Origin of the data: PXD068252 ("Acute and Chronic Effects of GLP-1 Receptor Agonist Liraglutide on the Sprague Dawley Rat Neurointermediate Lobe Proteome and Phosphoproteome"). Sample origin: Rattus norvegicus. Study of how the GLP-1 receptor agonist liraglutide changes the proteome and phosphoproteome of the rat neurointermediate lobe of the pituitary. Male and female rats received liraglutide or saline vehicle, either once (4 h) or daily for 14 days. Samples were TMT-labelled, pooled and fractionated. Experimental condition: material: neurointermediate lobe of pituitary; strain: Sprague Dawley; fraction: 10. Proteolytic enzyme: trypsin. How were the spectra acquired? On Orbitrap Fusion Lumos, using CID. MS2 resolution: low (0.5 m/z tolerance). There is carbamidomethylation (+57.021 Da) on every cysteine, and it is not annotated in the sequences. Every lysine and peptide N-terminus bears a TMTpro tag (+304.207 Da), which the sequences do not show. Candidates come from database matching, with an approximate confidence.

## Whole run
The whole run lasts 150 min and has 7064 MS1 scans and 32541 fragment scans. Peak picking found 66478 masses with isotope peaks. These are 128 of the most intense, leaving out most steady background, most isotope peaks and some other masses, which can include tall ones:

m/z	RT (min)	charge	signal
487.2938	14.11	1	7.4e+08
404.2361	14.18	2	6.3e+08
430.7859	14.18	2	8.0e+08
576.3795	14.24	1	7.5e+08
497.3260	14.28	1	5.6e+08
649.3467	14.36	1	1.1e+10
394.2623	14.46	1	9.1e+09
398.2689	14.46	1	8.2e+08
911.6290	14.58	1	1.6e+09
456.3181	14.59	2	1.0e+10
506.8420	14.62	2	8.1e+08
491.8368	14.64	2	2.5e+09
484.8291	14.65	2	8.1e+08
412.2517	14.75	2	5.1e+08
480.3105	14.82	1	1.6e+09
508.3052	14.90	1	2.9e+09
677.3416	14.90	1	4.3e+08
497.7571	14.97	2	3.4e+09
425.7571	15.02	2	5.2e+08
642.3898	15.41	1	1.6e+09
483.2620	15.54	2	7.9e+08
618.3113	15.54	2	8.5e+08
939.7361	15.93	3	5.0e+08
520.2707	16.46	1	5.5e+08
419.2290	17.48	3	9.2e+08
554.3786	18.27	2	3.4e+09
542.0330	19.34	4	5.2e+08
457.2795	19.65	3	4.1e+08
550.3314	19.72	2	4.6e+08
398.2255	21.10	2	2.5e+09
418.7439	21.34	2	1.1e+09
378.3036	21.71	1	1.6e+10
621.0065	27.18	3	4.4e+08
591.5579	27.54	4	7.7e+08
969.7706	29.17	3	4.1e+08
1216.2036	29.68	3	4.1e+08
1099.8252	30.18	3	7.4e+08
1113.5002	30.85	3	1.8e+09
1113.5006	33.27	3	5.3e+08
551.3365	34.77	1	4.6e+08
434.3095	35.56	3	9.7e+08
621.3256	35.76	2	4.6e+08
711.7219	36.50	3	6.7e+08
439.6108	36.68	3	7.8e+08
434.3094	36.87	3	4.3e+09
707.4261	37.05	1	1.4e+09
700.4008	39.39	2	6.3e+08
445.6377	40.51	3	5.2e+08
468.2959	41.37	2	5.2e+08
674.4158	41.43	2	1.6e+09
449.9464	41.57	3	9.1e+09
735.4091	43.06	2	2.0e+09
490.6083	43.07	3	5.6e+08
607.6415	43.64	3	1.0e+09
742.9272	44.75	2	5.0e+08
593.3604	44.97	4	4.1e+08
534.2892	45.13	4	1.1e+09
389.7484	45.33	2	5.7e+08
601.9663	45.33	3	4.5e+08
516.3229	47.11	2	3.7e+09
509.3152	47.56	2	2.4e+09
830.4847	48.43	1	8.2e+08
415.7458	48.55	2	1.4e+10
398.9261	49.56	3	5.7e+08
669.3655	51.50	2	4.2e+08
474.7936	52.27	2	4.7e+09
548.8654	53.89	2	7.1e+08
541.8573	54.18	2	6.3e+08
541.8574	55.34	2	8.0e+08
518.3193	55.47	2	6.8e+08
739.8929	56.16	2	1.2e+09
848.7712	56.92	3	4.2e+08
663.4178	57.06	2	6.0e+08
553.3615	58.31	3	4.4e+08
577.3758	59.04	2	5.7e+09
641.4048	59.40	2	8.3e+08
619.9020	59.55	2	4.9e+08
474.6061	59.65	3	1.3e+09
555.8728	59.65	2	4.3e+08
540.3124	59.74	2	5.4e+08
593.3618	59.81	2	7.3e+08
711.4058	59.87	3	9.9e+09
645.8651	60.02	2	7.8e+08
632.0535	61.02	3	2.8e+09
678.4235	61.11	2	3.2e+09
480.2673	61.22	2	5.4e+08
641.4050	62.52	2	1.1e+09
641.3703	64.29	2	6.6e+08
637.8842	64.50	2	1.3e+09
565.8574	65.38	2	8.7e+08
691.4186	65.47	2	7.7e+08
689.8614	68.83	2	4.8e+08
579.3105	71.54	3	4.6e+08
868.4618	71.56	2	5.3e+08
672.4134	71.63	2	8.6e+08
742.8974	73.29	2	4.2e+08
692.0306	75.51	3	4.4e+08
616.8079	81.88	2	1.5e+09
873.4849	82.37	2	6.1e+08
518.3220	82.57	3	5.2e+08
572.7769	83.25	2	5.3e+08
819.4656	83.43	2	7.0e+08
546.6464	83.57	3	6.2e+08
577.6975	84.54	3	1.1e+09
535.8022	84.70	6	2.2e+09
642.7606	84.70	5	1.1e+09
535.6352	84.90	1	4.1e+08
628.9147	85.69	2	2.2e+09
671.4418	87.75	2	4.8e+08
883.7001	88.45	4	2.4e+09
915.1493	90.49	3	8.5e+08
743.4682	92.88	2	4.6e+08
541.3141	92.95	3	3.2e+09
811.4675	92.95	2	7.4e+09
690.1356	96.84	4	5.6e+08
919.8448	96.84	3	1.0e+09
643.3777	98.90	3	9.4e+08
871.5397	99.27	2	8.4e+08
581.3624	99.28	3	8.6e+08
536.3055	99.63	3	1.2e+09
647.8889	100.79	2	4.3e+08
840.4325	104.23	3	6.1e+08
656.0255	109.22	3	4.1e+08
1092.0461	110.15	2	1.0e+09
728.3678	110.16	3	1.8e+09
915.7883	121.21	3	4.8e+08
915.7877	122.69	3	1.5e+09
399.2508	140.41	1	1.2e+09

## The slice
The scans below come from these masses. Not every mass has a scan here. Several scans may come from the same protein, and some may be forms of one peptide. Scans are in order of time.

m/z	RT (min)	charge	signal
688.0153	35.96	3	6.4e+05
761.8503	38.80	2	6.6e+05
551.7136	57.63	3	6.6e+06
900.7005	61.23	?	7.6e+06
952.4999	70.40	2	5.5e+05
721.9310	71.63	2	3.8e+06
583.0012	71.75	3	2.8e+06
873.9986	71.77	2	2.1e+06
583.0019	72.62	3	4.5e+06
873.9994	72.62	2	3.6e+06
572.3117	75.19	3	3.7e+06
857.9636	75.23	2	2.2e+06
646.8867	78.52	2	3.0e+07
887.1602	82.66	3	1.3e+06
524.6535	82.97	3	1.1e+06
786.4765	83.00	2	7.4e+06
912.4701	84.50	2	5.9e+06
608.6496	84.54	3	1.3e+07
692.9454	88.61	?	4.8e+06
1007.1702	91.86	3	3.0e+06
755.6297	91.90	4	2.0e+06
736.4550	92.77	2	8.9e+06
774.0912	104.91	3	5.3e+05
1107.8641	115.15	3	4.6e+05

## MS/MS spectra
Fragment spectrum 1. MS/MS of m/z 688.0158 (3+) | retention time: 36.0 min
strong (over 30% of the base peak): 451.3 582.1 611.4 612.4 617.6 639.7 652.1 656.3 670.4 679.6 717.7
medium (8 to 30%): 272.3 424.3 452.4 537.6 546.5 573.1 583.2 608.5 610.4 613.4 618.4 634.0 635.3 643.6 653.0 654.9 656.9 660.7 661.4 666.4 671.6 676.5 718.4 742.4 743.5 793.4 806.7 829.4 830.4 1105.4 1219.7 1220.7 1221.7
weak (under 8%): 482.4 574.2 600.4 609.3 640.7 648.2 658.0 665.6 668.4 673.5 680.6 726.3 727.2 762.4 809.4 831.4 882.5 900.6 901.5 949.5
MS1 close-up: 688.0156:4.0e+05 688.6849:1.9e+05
Interpreted peaks: {"611.4": "y(2)", "582.1": "b(8)++", "652.1": "b(10)-H2O++", "617.6": "b(9)++", "717.7": "b(11)-H2O++", "612.4": "y(2) isotope", "451.3": "y(1)", "829.4": "y(4)", "742.4": "y(3)", "806.7": "b(12)++", "660.7": "b(10)++", "546.5": "b(7)++", "830.4": "y(4) isotope", "608.5": "b(9)-H2O++", "743.5": "y(3) isotope", "452.4": "y(1) isotope", "900.6": "y(5)", "482.4": "b(6)++", "726.3": "b(11)++", "762.4": "b(4)", "882.5": "y(5)-H2O"}
Leading candidate: NSQQNSQAASMCK
Estimated probability: 99%
Other candidates: -

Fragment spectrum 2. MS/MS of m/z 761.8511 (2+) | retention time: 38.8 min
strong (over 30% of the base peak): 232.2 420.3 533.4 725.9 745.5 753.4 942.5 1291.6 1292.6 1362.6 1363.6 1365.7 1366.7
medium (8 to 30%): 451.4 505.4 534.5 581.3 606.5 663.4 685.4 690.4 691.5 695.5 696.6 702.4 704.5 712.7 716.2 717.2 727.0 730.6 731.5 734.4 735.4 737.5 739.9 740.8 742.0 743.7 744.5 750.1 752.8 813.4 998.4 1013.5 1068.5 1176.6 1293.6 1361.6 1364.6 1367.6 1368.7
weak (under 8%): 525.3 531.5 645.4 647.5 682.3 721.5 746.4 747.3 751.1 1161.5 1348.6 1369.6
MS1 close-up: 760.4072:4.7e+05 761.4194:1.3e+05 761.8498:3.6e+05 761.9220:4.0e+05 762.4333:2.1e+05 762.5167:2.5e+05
Interpreted peaks: {"1291.6": "b(8)", "942.5": "b(5)", "1292.6": "b(8) isotope", "232.2": "y(2)", "581.3": "y(5)", "752.8": "precursor-H2O++", "1013.5": "b(6)", "1176.6": "b(7)", "813.4": "b(4)", "998.4": "y(8)", "685.4": "b(3)", "1348.6": "b(9)", "525.3": "b(2)", "1161.5": "y(9)"}
Leading candidate: GYCQEAYDGR
Estimated probability: 99%
Other candidates: -

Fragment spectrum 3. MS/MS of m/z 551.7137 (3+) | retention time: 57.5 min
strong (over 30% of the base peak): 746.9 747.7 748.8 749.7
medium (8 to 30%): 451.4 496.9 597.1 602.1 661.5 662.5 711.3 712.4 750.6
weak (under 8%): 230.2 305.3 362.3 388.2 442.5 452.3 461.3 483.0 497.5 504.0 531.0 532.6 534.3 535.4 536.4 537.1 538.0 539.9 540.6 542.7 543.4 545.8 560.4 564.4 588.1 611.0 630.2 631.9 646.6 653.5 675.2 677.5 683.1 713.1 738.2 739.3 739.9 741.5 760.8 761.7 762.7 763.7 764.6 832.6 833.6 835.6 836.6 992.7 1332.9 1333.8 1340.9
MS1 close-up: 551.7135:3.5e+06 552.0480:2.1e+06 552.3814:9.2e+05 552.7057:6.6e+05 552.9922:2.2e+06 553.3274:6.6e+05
Interpreted peaks: {"496.9": "b(4)++", "661.5": "y(3)", "451.4": "y(1)", "602.1": "b(6)++", "597.1": "y(5)++", "662.5": "y(3) isotope", "461.3": "b(2)", "560.4": "b(3)", "646.6": "y(6)++", "452.3": "y(1) isotope", "992.7": "b(4)", "564.4": "y(2)", "362.3": "b(1)"}
Leading candidate: GVVKPLK
Estimated probability: 90%
Other candidates: -

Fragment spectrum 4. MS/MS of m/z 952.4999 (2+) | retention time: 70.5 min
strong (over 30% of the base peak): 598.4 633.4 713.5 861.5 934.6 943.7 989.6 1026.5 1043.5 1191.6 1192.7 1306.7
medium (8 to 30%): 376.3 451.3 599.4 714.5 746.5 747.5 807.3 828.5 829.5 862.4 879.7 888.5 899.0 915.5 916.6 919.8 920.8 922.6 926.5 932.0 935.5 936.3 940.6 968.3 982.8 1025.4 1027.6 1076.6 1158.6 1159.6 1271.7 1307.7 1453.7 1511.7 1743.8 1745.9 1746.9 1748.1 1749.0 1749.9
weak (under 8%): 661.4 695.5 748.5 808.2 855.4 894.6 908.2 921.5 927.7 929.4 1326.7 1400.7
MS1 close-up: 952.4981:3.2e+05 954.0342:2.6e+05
Interpreted peaks: {"861.5": "b(5)", "713.5": "y(3)", "598.4": "y(2)", "1191.6": "b(8)", "1306.7": "b(9)", "943.7": "precursor-H2O++", "989.6": "b(6)", "1043.5": "y(6)", "633.4": "b(3)", "1192.7": "b(8) isotope", "828.5": "y(4)", "746.5": "b(4)", "1158.6": "y(7)", "915.5": "y(5)", "862.4": "b(5) isotope", "1307.7": "b(9) isotope", "451.3": "y(1)", "599.4": "y(2) isotope", "1271.7": "y(8)", "1453.7": "b(10)", "1076.6": "b(7)", "747.5": "b(4) isotope", "376.3": "b(1)", "714.5": "y(3) isotope", "1159.6": "y(7) isotope", "1511.7": "y(10)-NH3", "829.5": "y(4) isotope", "695.5": "y(3)-H2O", "1400.7": "y(9)"}
Leading candidate: AQEIDQSN[Deamidated]DFK
Estimated probability: 99%
Other candidates: -

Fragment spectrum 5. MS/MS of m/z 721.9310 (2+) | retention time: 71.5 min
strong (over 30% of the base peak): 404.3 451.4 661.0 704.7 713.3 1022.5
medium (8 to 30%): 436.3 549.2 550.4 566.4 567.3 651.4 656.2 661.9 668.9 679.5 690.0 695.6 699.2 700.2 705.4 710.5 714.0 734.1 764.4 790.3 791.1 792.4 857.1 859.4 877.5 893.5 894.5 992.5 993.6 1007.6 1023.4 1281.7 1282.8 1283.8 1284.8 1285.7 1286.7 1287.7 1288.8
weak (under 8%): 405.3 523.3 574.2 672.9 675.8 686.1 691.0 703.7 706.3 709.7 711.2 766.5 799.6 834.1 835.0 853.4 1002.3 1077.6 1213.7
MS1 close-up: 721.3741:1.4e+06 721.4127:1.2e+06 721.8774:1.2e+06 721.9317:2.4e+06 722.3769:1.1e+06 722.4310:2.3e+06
Interpreted peaks: {"713.3": "precursor-H2O++", "451.4": "y(1)", "893.5": "b(5)", "550.4": "y(2)", "1007.6": "y(6)", "992.5": "b(6)", "679.5": "y(3)", "792.4": "y(4)", "651.4": "b(3)", "436.3": "b(1)", "894.5": "b(5) isotope", "764.4": "b(4)", "993.6": "b(6) isotope", "523.3": "b(2)"}
Leading candidate: MSQLEVK
Estimated probability: 98%
Other candidates: -

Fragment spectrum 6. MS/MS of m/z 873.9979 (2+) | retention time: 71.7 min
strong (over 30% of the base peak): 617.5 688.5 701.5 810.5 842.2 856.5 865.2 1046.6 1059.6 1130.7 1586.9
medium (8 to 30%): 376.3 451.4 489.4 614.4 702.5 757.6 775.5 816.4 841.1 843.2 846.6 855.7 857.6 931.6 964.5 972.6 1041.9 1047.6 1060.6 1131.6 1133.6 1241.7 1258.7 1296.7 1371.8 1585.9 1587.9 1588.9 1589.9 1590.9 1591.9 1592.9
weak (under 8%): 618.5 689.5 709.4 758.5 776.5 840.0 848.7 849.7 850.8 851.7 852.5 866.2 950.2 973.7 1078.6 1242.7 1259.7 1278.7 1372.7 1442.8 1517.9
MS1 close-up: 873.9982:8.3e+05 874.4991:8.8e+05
Interpreted peaks: {"701.5": "y(3)", "1046.6": "b(8)", "856.5": "b(6)-H2O or y(5)-NH3", "617.5": "b(3)", "865.2": "precursor-H2O++", "1059.6": "y(7)", "1130.7": "y(8)", "688.5": "b(4)", "775.5": "b(5)", "451.4": "y(1)", "376.3": "b(1)", "1047.6": "b(8) isotope", "489.4": "b(2)", "1371.8": "y(10)", "702.5": "y(3) isotope", "972.6": "y(6)", "1258.7": "y(9)", "816.4": "y(4)", "614.4": "y(2)", "1296.7": "b(10)", "931.6": "b(7)", "1060.6": "y(7) isotope", "1241.7": "y(9)-NH3", "1131.6": "y(8) isotope", "1133.6": "b(9)", "846.6": "a(6)", "776.5": "b(5) isotope", "1278.7": "b(10)-H2O", "1372.7": "y(10) isotope", "689.5": "b(4) isotope", "1259.7": "y(9) isotope", "973.7": "y(6) isotope", "618.5": "b(3) isotope", "1242.7": "y(9)-NH3 isotope"}
Leading candidate: ALQASVGN[Deamidated]SYK
Estimated probability: 99%
Other candidates: -

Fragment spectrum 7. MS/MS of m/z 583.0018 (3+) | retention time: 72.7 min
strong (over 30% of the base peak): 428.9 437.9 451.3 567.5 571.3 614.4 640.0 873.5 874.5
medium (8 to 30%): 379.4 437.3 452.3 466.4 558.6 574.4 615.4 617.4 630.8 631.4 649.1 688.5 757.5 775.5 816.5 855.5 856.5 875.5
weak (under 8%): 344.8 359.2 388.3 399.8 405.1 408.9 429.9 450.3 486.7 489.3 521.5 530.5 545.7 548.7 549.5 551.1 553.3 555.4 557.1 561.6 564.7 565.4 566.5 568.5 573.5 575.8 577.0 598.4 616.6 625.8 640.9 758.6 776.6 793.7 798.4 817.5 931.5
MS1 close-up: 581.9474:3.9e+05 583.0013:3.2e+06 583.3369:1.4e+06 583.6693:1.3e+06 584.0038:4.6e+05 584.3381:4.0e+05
Same neutral mass as scan 6, in a different charge state. The peaks in common include that scan's b(2), b(3), b(4), b(5), b(7), y(1), y(2) and y(4).
Interpreted peaks: {"451.3": "y(1)", "640.0": "b(10)-H2O++", "614.4": "y(2)", "567.5": "b(9)++", "437.9": "b(6)++", "873.5": "y(5)", "379.4": "b(5)-H2O++", "466.4": "b(7)++", "437.3": "y(5)++", "855.5": "y(5)-H2O", "757.5": "b(5)-H2O", "649.1": "b(10)++", "558.6": "b(9)-H2O++", "615.4": "y(2) isotope", "452.3": "y(1) isotope", "688.5": "b(4)", "816.5": "y(4)", "617.4": "b(3)", "856.5": "y(5)-H2O isotope", "775.5": "b(5)", "817.5": "y(4) isotope", "776.6": "b(5) isotope", "931.5": "b(7)", "489.3": "b(2)", "798.4": "y(4)-H2O", "758.6": "b(5)-H2O isotope", "530.5": "y(7)++"}
Leading candidate: ALQASVGN[Deamidated]SYK
Estimated probability: 95%
Other candidates: -

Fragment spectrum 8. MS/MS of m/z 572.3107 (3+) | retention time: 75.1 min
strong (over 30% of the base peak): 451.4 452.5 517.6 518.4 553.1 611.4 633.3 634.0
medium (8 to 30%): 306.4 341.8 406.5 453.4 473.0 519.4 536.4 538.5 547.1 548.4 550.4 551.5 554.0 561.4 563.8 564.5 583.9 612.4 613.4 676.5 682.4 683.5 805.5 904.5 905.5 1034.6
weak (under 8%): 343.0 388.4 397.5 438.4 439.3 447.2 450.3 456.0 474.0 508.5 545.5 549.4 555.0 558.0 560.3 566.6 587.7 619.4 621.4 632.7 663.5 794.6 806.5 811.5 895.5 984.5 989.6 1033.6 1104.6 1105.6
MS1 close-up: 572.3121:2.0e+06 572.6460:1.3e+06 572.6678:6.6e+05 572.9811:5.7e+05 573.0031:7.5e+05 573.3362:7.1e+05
Interpreted peaks: {"553.1": "b(7)++", "451.4": "y(1)", "517.6": "b(6)++", "611.4": "y(2)", "612.4": "y(2) isotope", "341.8": "y(3)++", "306.4": "y(2)++", "682.4": "y(3)", "805.5": "b(4)", "904.5": "b(5)", "406.5": "y(4)++", "676.5": "b(3)", "806.5": "b(4) isotope", "1033.6": "b(6)", "456.0": "y(5)++", "1104.6": "b(7)", "811.5": "y(4)"}
Leading candidate: IEEEVEACK
Estimated probability: 99%
Other candidates: -

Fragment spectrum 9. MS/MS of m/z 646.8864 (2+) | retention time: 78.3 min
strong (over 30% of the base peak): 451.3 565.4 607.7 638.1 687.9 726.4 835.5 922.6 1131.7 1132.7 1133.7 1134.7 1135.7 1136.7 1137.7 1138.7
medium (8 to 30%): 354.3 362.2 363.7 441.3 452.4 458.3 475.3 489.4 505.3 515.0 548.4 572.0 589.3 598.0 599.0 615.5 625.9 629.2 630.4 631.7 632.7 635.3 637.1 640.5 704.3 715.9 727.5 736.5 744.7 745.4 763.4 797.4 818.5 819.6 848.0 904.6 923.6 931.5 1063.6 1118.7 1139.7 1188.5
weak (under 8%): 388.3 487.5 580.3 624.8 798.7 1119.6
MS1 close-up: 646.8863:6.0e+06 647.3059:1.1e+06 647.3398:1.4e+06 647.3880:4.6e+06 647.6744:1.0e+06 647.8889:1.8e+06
Interpreted peaks: {"638.1": "precursor-H2O++", "922.6": "b(6)", "835.5": "b(5)", "931.5": "y(8)", "736.5": "b(4)", "354.3": "y(3)-NH3", "589.3": "b(3)", "818.5": "y(7) or b(5)-NH3", "704.3": "y(6)", "1118.7": "b(8)", "904.6": "b(6)-H2O", "458.3": "y(4)", "362.2": "b(1)", "475.3": "b(2)", "441.3": "y(4)-NH3", "923.6": "b(6) isotope", "1119.6": "b(8) isotope"}
Leading candidate: GINFVSPVR
Estimated probability: 99%
Other candidates: -

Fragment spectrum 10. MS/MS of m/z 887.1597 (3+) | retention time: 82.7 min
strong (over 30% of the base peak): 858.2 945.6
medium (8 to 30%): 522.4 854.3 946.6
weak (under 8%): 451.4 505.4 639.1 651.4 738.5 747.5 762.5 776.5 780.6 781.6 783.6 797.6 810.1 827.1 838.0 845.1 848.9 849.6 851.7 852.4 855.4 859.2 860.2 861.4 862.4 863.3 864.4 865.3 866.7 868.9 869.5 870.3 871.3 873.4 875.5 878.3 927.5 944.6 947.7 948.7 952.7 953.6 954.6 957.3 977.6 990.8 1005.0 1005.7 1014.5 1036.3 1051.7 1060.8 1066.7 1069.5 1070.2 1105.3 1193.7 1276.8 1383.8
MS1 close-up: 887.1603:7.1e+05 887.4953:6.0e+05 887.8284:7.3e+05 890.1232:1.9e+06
Interpreted peaks: {"858.2": "y(13)++", "945.6": "b(6)", "946.6": "b(6) isotope", "854.3": "b(13)++", "522.4": "y(2)", "738.5": "y(4)", "451.4": "y(1)", "747.5": "b(4)", "866.7": "y(5)", "953.6": "y(6)", "651.4": "y(3)", "954.6": "y(6) isotope", "1066.7": "y(7)", "639.1": "y(9)++", "1276.8": "y(9)", "1383.8": "b(10)"}
Leading candidate: SLNQPTPPPM[Oxidation]PILSQSEAK
Estimated probability: 99%
Other candidates: -

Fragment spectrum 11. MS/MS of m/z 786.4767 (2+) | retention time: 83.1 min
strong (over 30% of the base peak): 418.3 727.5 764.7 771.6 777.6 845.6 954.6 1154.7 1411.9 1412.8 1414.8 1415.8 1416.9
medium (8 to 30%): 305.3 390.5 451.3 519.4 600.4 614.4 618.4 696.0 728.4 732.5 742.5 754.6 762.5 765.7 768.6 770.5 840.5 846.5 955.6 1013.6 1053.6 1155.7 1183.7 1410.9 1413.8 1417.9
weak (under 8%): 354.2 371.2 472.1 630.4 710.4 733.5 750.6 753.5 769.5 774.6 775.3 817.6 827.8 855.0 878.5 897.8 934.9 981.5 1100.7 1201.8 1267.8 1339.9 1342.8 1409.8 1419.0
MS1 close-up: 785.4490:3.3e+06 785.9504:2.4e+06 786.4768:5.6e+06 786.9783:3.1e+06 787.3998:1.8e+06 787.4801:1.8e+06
Interpreted peaks: {"1154.7": "y(11)", "845.6": "b(5)", "727.5": "y(7)", "777.6": "precursor-H2O++", "418.3": "b(1)", "954.6": "y(9)", "732.5": "b(4)", "1155.7": "y(11) isotope", "390.5": "a(1)", "1053.6": "y(10)", "519.4": "b(2)", "618.4": "b(3)", "840.5": "y(8)", "600.4": "b(3)-H2O", "846.5": "b(5) isotope", "1013.6": "b(7)", "955.6": "y(9) isotope", "728.4": "y(7) isotope", "1183.7": "b(9)-H2O", "817.6": "a(5)", "1201.8": "b(9)", "354.2": "y(3)-NH3", "710.4": "y(7)-NH3", "630.4": "y(6)", "371.2": "y(3)", "1100.7": "b(8)", "733.5": "b(4) isotope"}
Leading candidate: ITVNLPASTPVR
Estimated probability: 99%
Other candidates: -

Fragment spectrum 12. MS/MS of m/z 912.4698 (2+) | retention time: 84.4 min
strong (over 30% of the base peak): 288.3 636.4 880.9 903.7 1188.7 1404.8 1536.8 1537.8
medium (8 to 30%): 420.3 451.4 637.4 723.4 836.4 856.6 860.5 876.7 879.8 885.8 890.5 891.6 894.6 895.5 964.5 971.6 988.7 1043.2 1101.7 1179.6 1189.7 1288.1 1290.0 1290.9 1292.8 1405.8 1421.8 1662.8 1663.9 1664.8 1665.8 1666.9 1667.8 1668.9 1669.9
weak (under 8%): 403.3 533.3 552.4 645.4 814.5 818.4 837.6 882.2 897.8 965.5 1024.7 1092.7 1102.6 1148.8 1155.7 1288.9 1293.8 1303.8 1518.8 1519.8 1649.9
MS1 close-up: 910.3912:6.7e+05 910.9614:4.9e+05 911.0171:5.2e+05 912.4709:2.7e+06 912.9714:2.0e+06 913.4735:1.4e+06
Interpreted peaks: {"1536.8": "b(11)", "1188.7": "y(10)", "636.4": "b(3)", "288.3": "y(2)", "903.7": "precursor-H2O++", "1537.8": "b(11) isotope", "1404.8": "y(12)", "964.5": "b(6)", "420.3": "b(1)", "1189.7": "y(10) isotope", "1292.8": "b(9)", "836.4": "b(5)", "971.6": "y(8)-NH3", "860.5": "y(7)", "1405.8": "y(12) isotope", "1179.6": "b(8)", "723.4": "b(4)", "1421.8": "b(10)", "637.4": "b(3) isotope", "988.7": "y(8)", "1101.7": "y(9)", "965.5": "b(6) isotope", "645.4": "y(5)", "1649.9": "b(12)", "403.3": "y(3)", "1519.8": "b(11)-NH3", "1102.6": "y(9) isotope", "1303.8": "y(11)", "1293.8": "b(9) isotope", "837.6": "b(5) isotope", "818.4": "b(5)-H2O", "1518.8": "b(11)-H2O"}
Leading candidate: DTDSLQSQIEDIR
Estimated probability: 99%
Other candidates: -

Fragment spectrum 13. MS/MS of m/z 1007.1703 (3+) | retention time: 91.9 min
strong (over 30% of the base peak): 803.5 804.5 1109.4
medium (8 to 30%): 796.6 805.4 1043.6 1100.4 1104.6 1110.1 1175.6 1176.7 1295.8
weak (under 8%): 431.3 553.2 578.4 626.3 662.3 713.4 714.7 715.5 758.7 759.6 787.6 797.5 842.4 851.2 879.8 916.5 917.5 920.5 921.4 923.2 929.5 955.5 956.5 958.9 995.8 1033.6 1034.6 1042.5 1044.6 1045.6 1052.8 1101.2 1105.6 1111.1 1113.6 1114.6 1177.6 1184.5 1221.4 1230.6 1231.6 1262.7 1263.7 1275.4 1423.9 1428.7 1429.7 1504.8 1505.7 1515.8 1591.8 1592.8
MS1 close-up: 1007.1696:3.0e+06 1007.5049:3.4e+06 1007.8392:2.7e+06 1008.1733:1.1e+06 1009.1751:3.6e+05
Interpreted peaks: {"803.5": "y(6)", "1109.4": "b(19)++", "804.5": "y(6) isotope", "1175.6": "b(8)", "1104.6": "b(7)", "1100.4": "b(19)-H2O++", "796.6": "b(13)++", "1176.7": "b(8) isotope", "1043.6": "b(18)-H2O++", "916.5": "y(7)", "1504.8": "b(12)", "1505.7": "b(12) isotope", "1262.7": "b(9)", "1105.6": "b(7) isotope", "1033.6": "b(6)", "1263.7": "b(9) isotope", "923.2": "y(17)++", "1592.8": "b(13) isotope", "1034.6": "b(6) isotope", "1591.8": "b(13)", "1428.7": "y(12)", "1429.7": "y(12) isotope", "431.3": "y(3)", "920.5": "b(5)", "917.5": "y(7) isotope", "578.4": "y(4)", "1230.6": "y(10)", "851.2": "y(15)++", "1231.6": "y(10) isotope", "662.3": "b(3)", "921.4": "b(5) isotope", "1515.8": "y(13)"}
Leading candidate: EVEEELAASGGQSPTGEQIPQFQQR
Estimated probability: 99%
Other candidates: -

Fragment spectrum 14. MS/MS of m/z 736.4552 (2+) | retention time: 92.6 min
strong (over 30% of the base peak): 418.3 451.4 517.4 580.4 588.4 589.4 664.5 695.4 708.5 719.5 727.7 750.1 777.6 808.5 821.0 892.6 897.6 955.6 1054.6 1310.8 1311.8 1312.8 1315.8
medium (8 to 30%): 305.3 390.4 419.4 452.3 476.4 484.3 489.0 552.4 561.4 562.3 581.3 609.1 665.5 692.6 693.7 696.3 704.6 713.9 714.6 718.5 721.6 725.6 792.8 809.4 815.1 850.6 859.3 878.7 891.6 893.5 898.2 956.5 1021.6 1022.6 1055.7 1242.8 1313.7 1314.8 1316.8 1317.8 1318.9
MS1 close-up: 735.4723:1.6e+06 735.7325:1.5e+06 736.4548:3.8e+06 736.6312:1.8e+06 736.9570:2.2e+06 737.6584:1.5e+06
Interpreted peaks: {"892.6": "b(5)", "580.4": "y(2)", "418.3": "b(1)", "955.6": "y(5)", "1054.6": "y(6)", "517.4": "b(2)", "451.4": "y(1)", "727.7": "precursor-H2O++", "664.5": "b(3)", "695.4": "y(3)", "777.6": "b(4)", "808.5": "y(4)", "1021.6": "b(6)", "893.5": "b(5) isotope", "390.4": "a(1)", "956.5": "y(5) isotope", "1055.7": "y(6) isotope", "419.4": "b(1) isotope", "581.3": "y(2) isotope", "562.3": "y(2)-H2O", "1022.6": "b(6) isotope", "696.3": "y(3) isotope", "809.4": "y(4) isotope", "665.5": "b(3) isotope", "452.3": "y(1) isotope"}
Leading candidate: LVFIDEK
Estimated probability: 99%
Other candidates: -

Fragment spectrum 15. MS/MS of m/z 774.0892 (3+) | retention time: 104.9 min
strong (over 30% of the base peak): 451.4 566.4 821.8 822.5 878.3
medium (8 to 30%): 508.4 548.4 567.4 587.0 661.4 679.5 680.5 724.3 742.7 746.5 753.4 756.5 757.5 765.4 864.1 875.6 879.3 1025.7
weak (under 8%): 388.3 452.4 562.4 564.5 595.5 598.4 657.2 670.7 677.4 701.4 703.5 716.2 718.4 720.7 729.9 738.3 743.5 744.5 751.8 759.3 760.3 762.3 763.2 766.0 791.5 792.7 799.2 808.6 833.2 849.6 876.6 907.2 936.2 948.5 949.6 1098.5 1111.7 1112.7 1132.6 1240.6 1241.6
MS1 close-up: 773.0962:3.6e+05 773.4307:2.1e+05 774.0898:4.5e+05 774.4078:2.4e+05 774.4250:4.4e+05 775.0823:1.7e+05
Interpreted peaks: {"821.8": "b(11)++", "566.4": "y(2)", "878.3": "b(12)++", "451.4": "y(1)", "679.5": "y(3)", "548.4": "a(3) or y(2)-H2O", "567.4": "y(2) isotope", "864.1": "y(11)-H2O++", "680.5": "y(3) isotope", "661.4": "y(3)-H2O", "765.4": "b(10)++", "792.7": "y(4)", "452.4": "y(1) isotope", "1111.7": "b(7)", "1240.6": "b(8)", "948.5": "b(6)", "1241.6": "b(8) isotope"}
Leading candidate: VTAMQLYECQLIDK
Estimated probability: 99%
Other candidates: -

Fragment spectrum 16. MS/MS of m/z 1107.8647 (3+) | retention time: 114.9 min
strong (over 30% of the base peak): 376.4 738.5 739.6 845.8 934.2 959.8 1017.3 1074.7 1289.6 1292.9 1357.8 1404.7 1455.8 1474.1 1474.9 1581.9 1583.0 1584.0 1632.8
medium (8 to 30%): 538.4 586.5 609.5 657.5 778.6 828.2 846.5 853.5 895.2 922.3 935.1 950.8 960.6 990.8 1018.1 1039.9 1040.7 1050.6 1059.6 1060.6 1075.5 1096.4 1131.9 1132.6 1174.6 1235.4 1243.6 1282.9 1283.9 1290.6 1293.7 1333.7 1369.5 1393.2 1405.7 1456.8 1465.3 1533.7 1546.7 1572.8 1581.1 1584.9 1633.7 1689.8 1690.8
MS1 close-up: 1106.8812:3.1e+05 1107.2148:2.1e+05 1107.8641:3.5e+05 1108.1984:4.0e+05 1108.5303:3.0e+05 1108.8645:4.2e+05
Interpreted peaks: {"1474.1": "y(24)++", "934.2": "b(15)++", "959.8": "y(14)++", "1017.3": "y(15)++", "738.5": "y(4)", "1292.9": "b(21)++", "845.8": "y(12)++", "1074.7": "y(16)++", "376.4": "b(1)", "1404.7": "b(11)", "1632.8": "b(13)", "1289.6": "b(10)", "1455.8": "y(10)", "1059.6": "b(8)", "1243.6": "y(8)", "853.5": "y(5)", "1633.7": "b(13) isotope", "1456.8": "y(10) isotope", "1405.7": "b(11) isotope", "538.4": "y(2)", "1174.6": "b(9)", "895.2": "y(13)++", "1290.6": "b(10) isotope", "1235.4": "b(20)++", "609.5": "y(3)", "1282.9": "y(20)++", "990.8": "b(16)++", "1533.7": "b(12)", "1689.8": "y(12)", "1131.9": "y(17)++", "1039.9": "b(17)++", "1060.6": "b(8) isotope", "657.5": "b(4)", "586.5": "b(3)"}
Leading candidate: APLATGEDDDDEVPDLVENFDEASK with a sodium ion in place of a proton (+21.982 Da); the site is not settled
Estimated probability: 90%
Other candidates: -

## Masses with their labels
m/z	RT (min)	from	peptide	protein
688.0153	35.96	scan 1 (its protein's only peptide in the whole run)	NSQQNSQAASMCK	Glmn (rests on one peptide)
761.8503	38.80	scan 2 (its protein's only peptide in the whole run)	GYCQEAYDGR	RT1 class Ib, locus S3 (A0A8I6AQ52) (rests on one peptide)
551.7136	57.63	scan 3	GVVKPLK	Fasn
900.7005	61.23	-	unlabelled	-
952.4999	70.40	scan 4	AQEIDQSN[Deamidated]DFK	Ivd
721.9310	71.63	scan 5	MSQLEVK	Dsp
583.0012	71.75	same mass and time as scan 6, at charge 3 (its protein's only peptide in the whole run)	ALQASVGN[Deamidated]SYK	Lamp1 (rests on one peptide)
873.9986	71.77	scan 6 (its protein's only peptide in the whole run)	ALQASVGN[Deamidated]SYK	Lamp1 (rests on one peptide)
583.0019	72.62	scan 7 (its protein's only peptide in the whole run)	ALQASVGN[Deamidated]SYK	Lamp1 (rests on one peptide)
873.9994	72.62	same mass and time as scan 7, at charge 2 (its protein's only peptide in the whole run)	ALQASVGN[Deamidated]SYK	Lamp1 (rests on one peptide)
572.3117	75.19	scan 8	IEEEVEACK	Macf1
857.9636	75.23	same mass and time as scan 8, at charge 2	IEEEVEACK	Macf1
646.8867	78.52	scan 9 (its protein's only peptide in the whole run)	GINFVSPVR	Ctsc (rests on one peptide)
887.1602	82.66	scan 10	SLNQPTPPPM[Oxidation]PILSQSEAK	Macf1
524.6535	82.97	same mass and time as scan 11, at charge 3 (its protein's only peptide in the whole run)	ITVNLPASTPVR	Usp47 (rests on one peptide)
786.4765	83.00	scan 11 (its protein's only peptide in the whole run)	ITVNLPASTPVR	Usp47 (rests on one peptide)
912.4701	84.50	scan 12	DTDSLQSQIEDIR	Macf1
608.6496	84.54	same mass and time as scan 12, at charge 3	DTDSLQSQIEDIR	Macf1
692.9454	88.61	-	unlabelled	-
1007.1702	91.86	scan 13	EVEEELAASGGQSPTGEQIPQFQQR	Macf1
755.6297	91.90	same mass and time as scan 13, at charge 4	EVEEELAASGGQSPTGEQIPQFQQR	Macf1
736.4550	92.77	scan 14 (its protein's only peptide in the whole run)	LVFIDEK	Wdr19 (rests on one peptide)
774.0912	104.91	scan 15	VTAMQLYECQLIDK	Dsp
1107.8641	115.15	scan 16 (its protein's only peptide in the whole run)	APLATGEDDDDEVPDLVENFDEASK plus a sodium ion in place of a proton (+21.982 Da), site not determined	Btf3 (rests on one peptide)

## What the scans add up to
- Scans 5 and 15: 2 peptides of Desmoplakin (Dsp, F1LMV6). These scans cover residues 323-329 and 1982-1995 of its 2877 residues.
- Scans 8, 10, 12 and 13: 4 peptides of Microtubule-actin cross-linking factor 1 (Macf1, D3ZHV2). These scans cover residues 1018-1026, 3089-3101, 3622-3646 and 5009-5027 of its 5430 residues.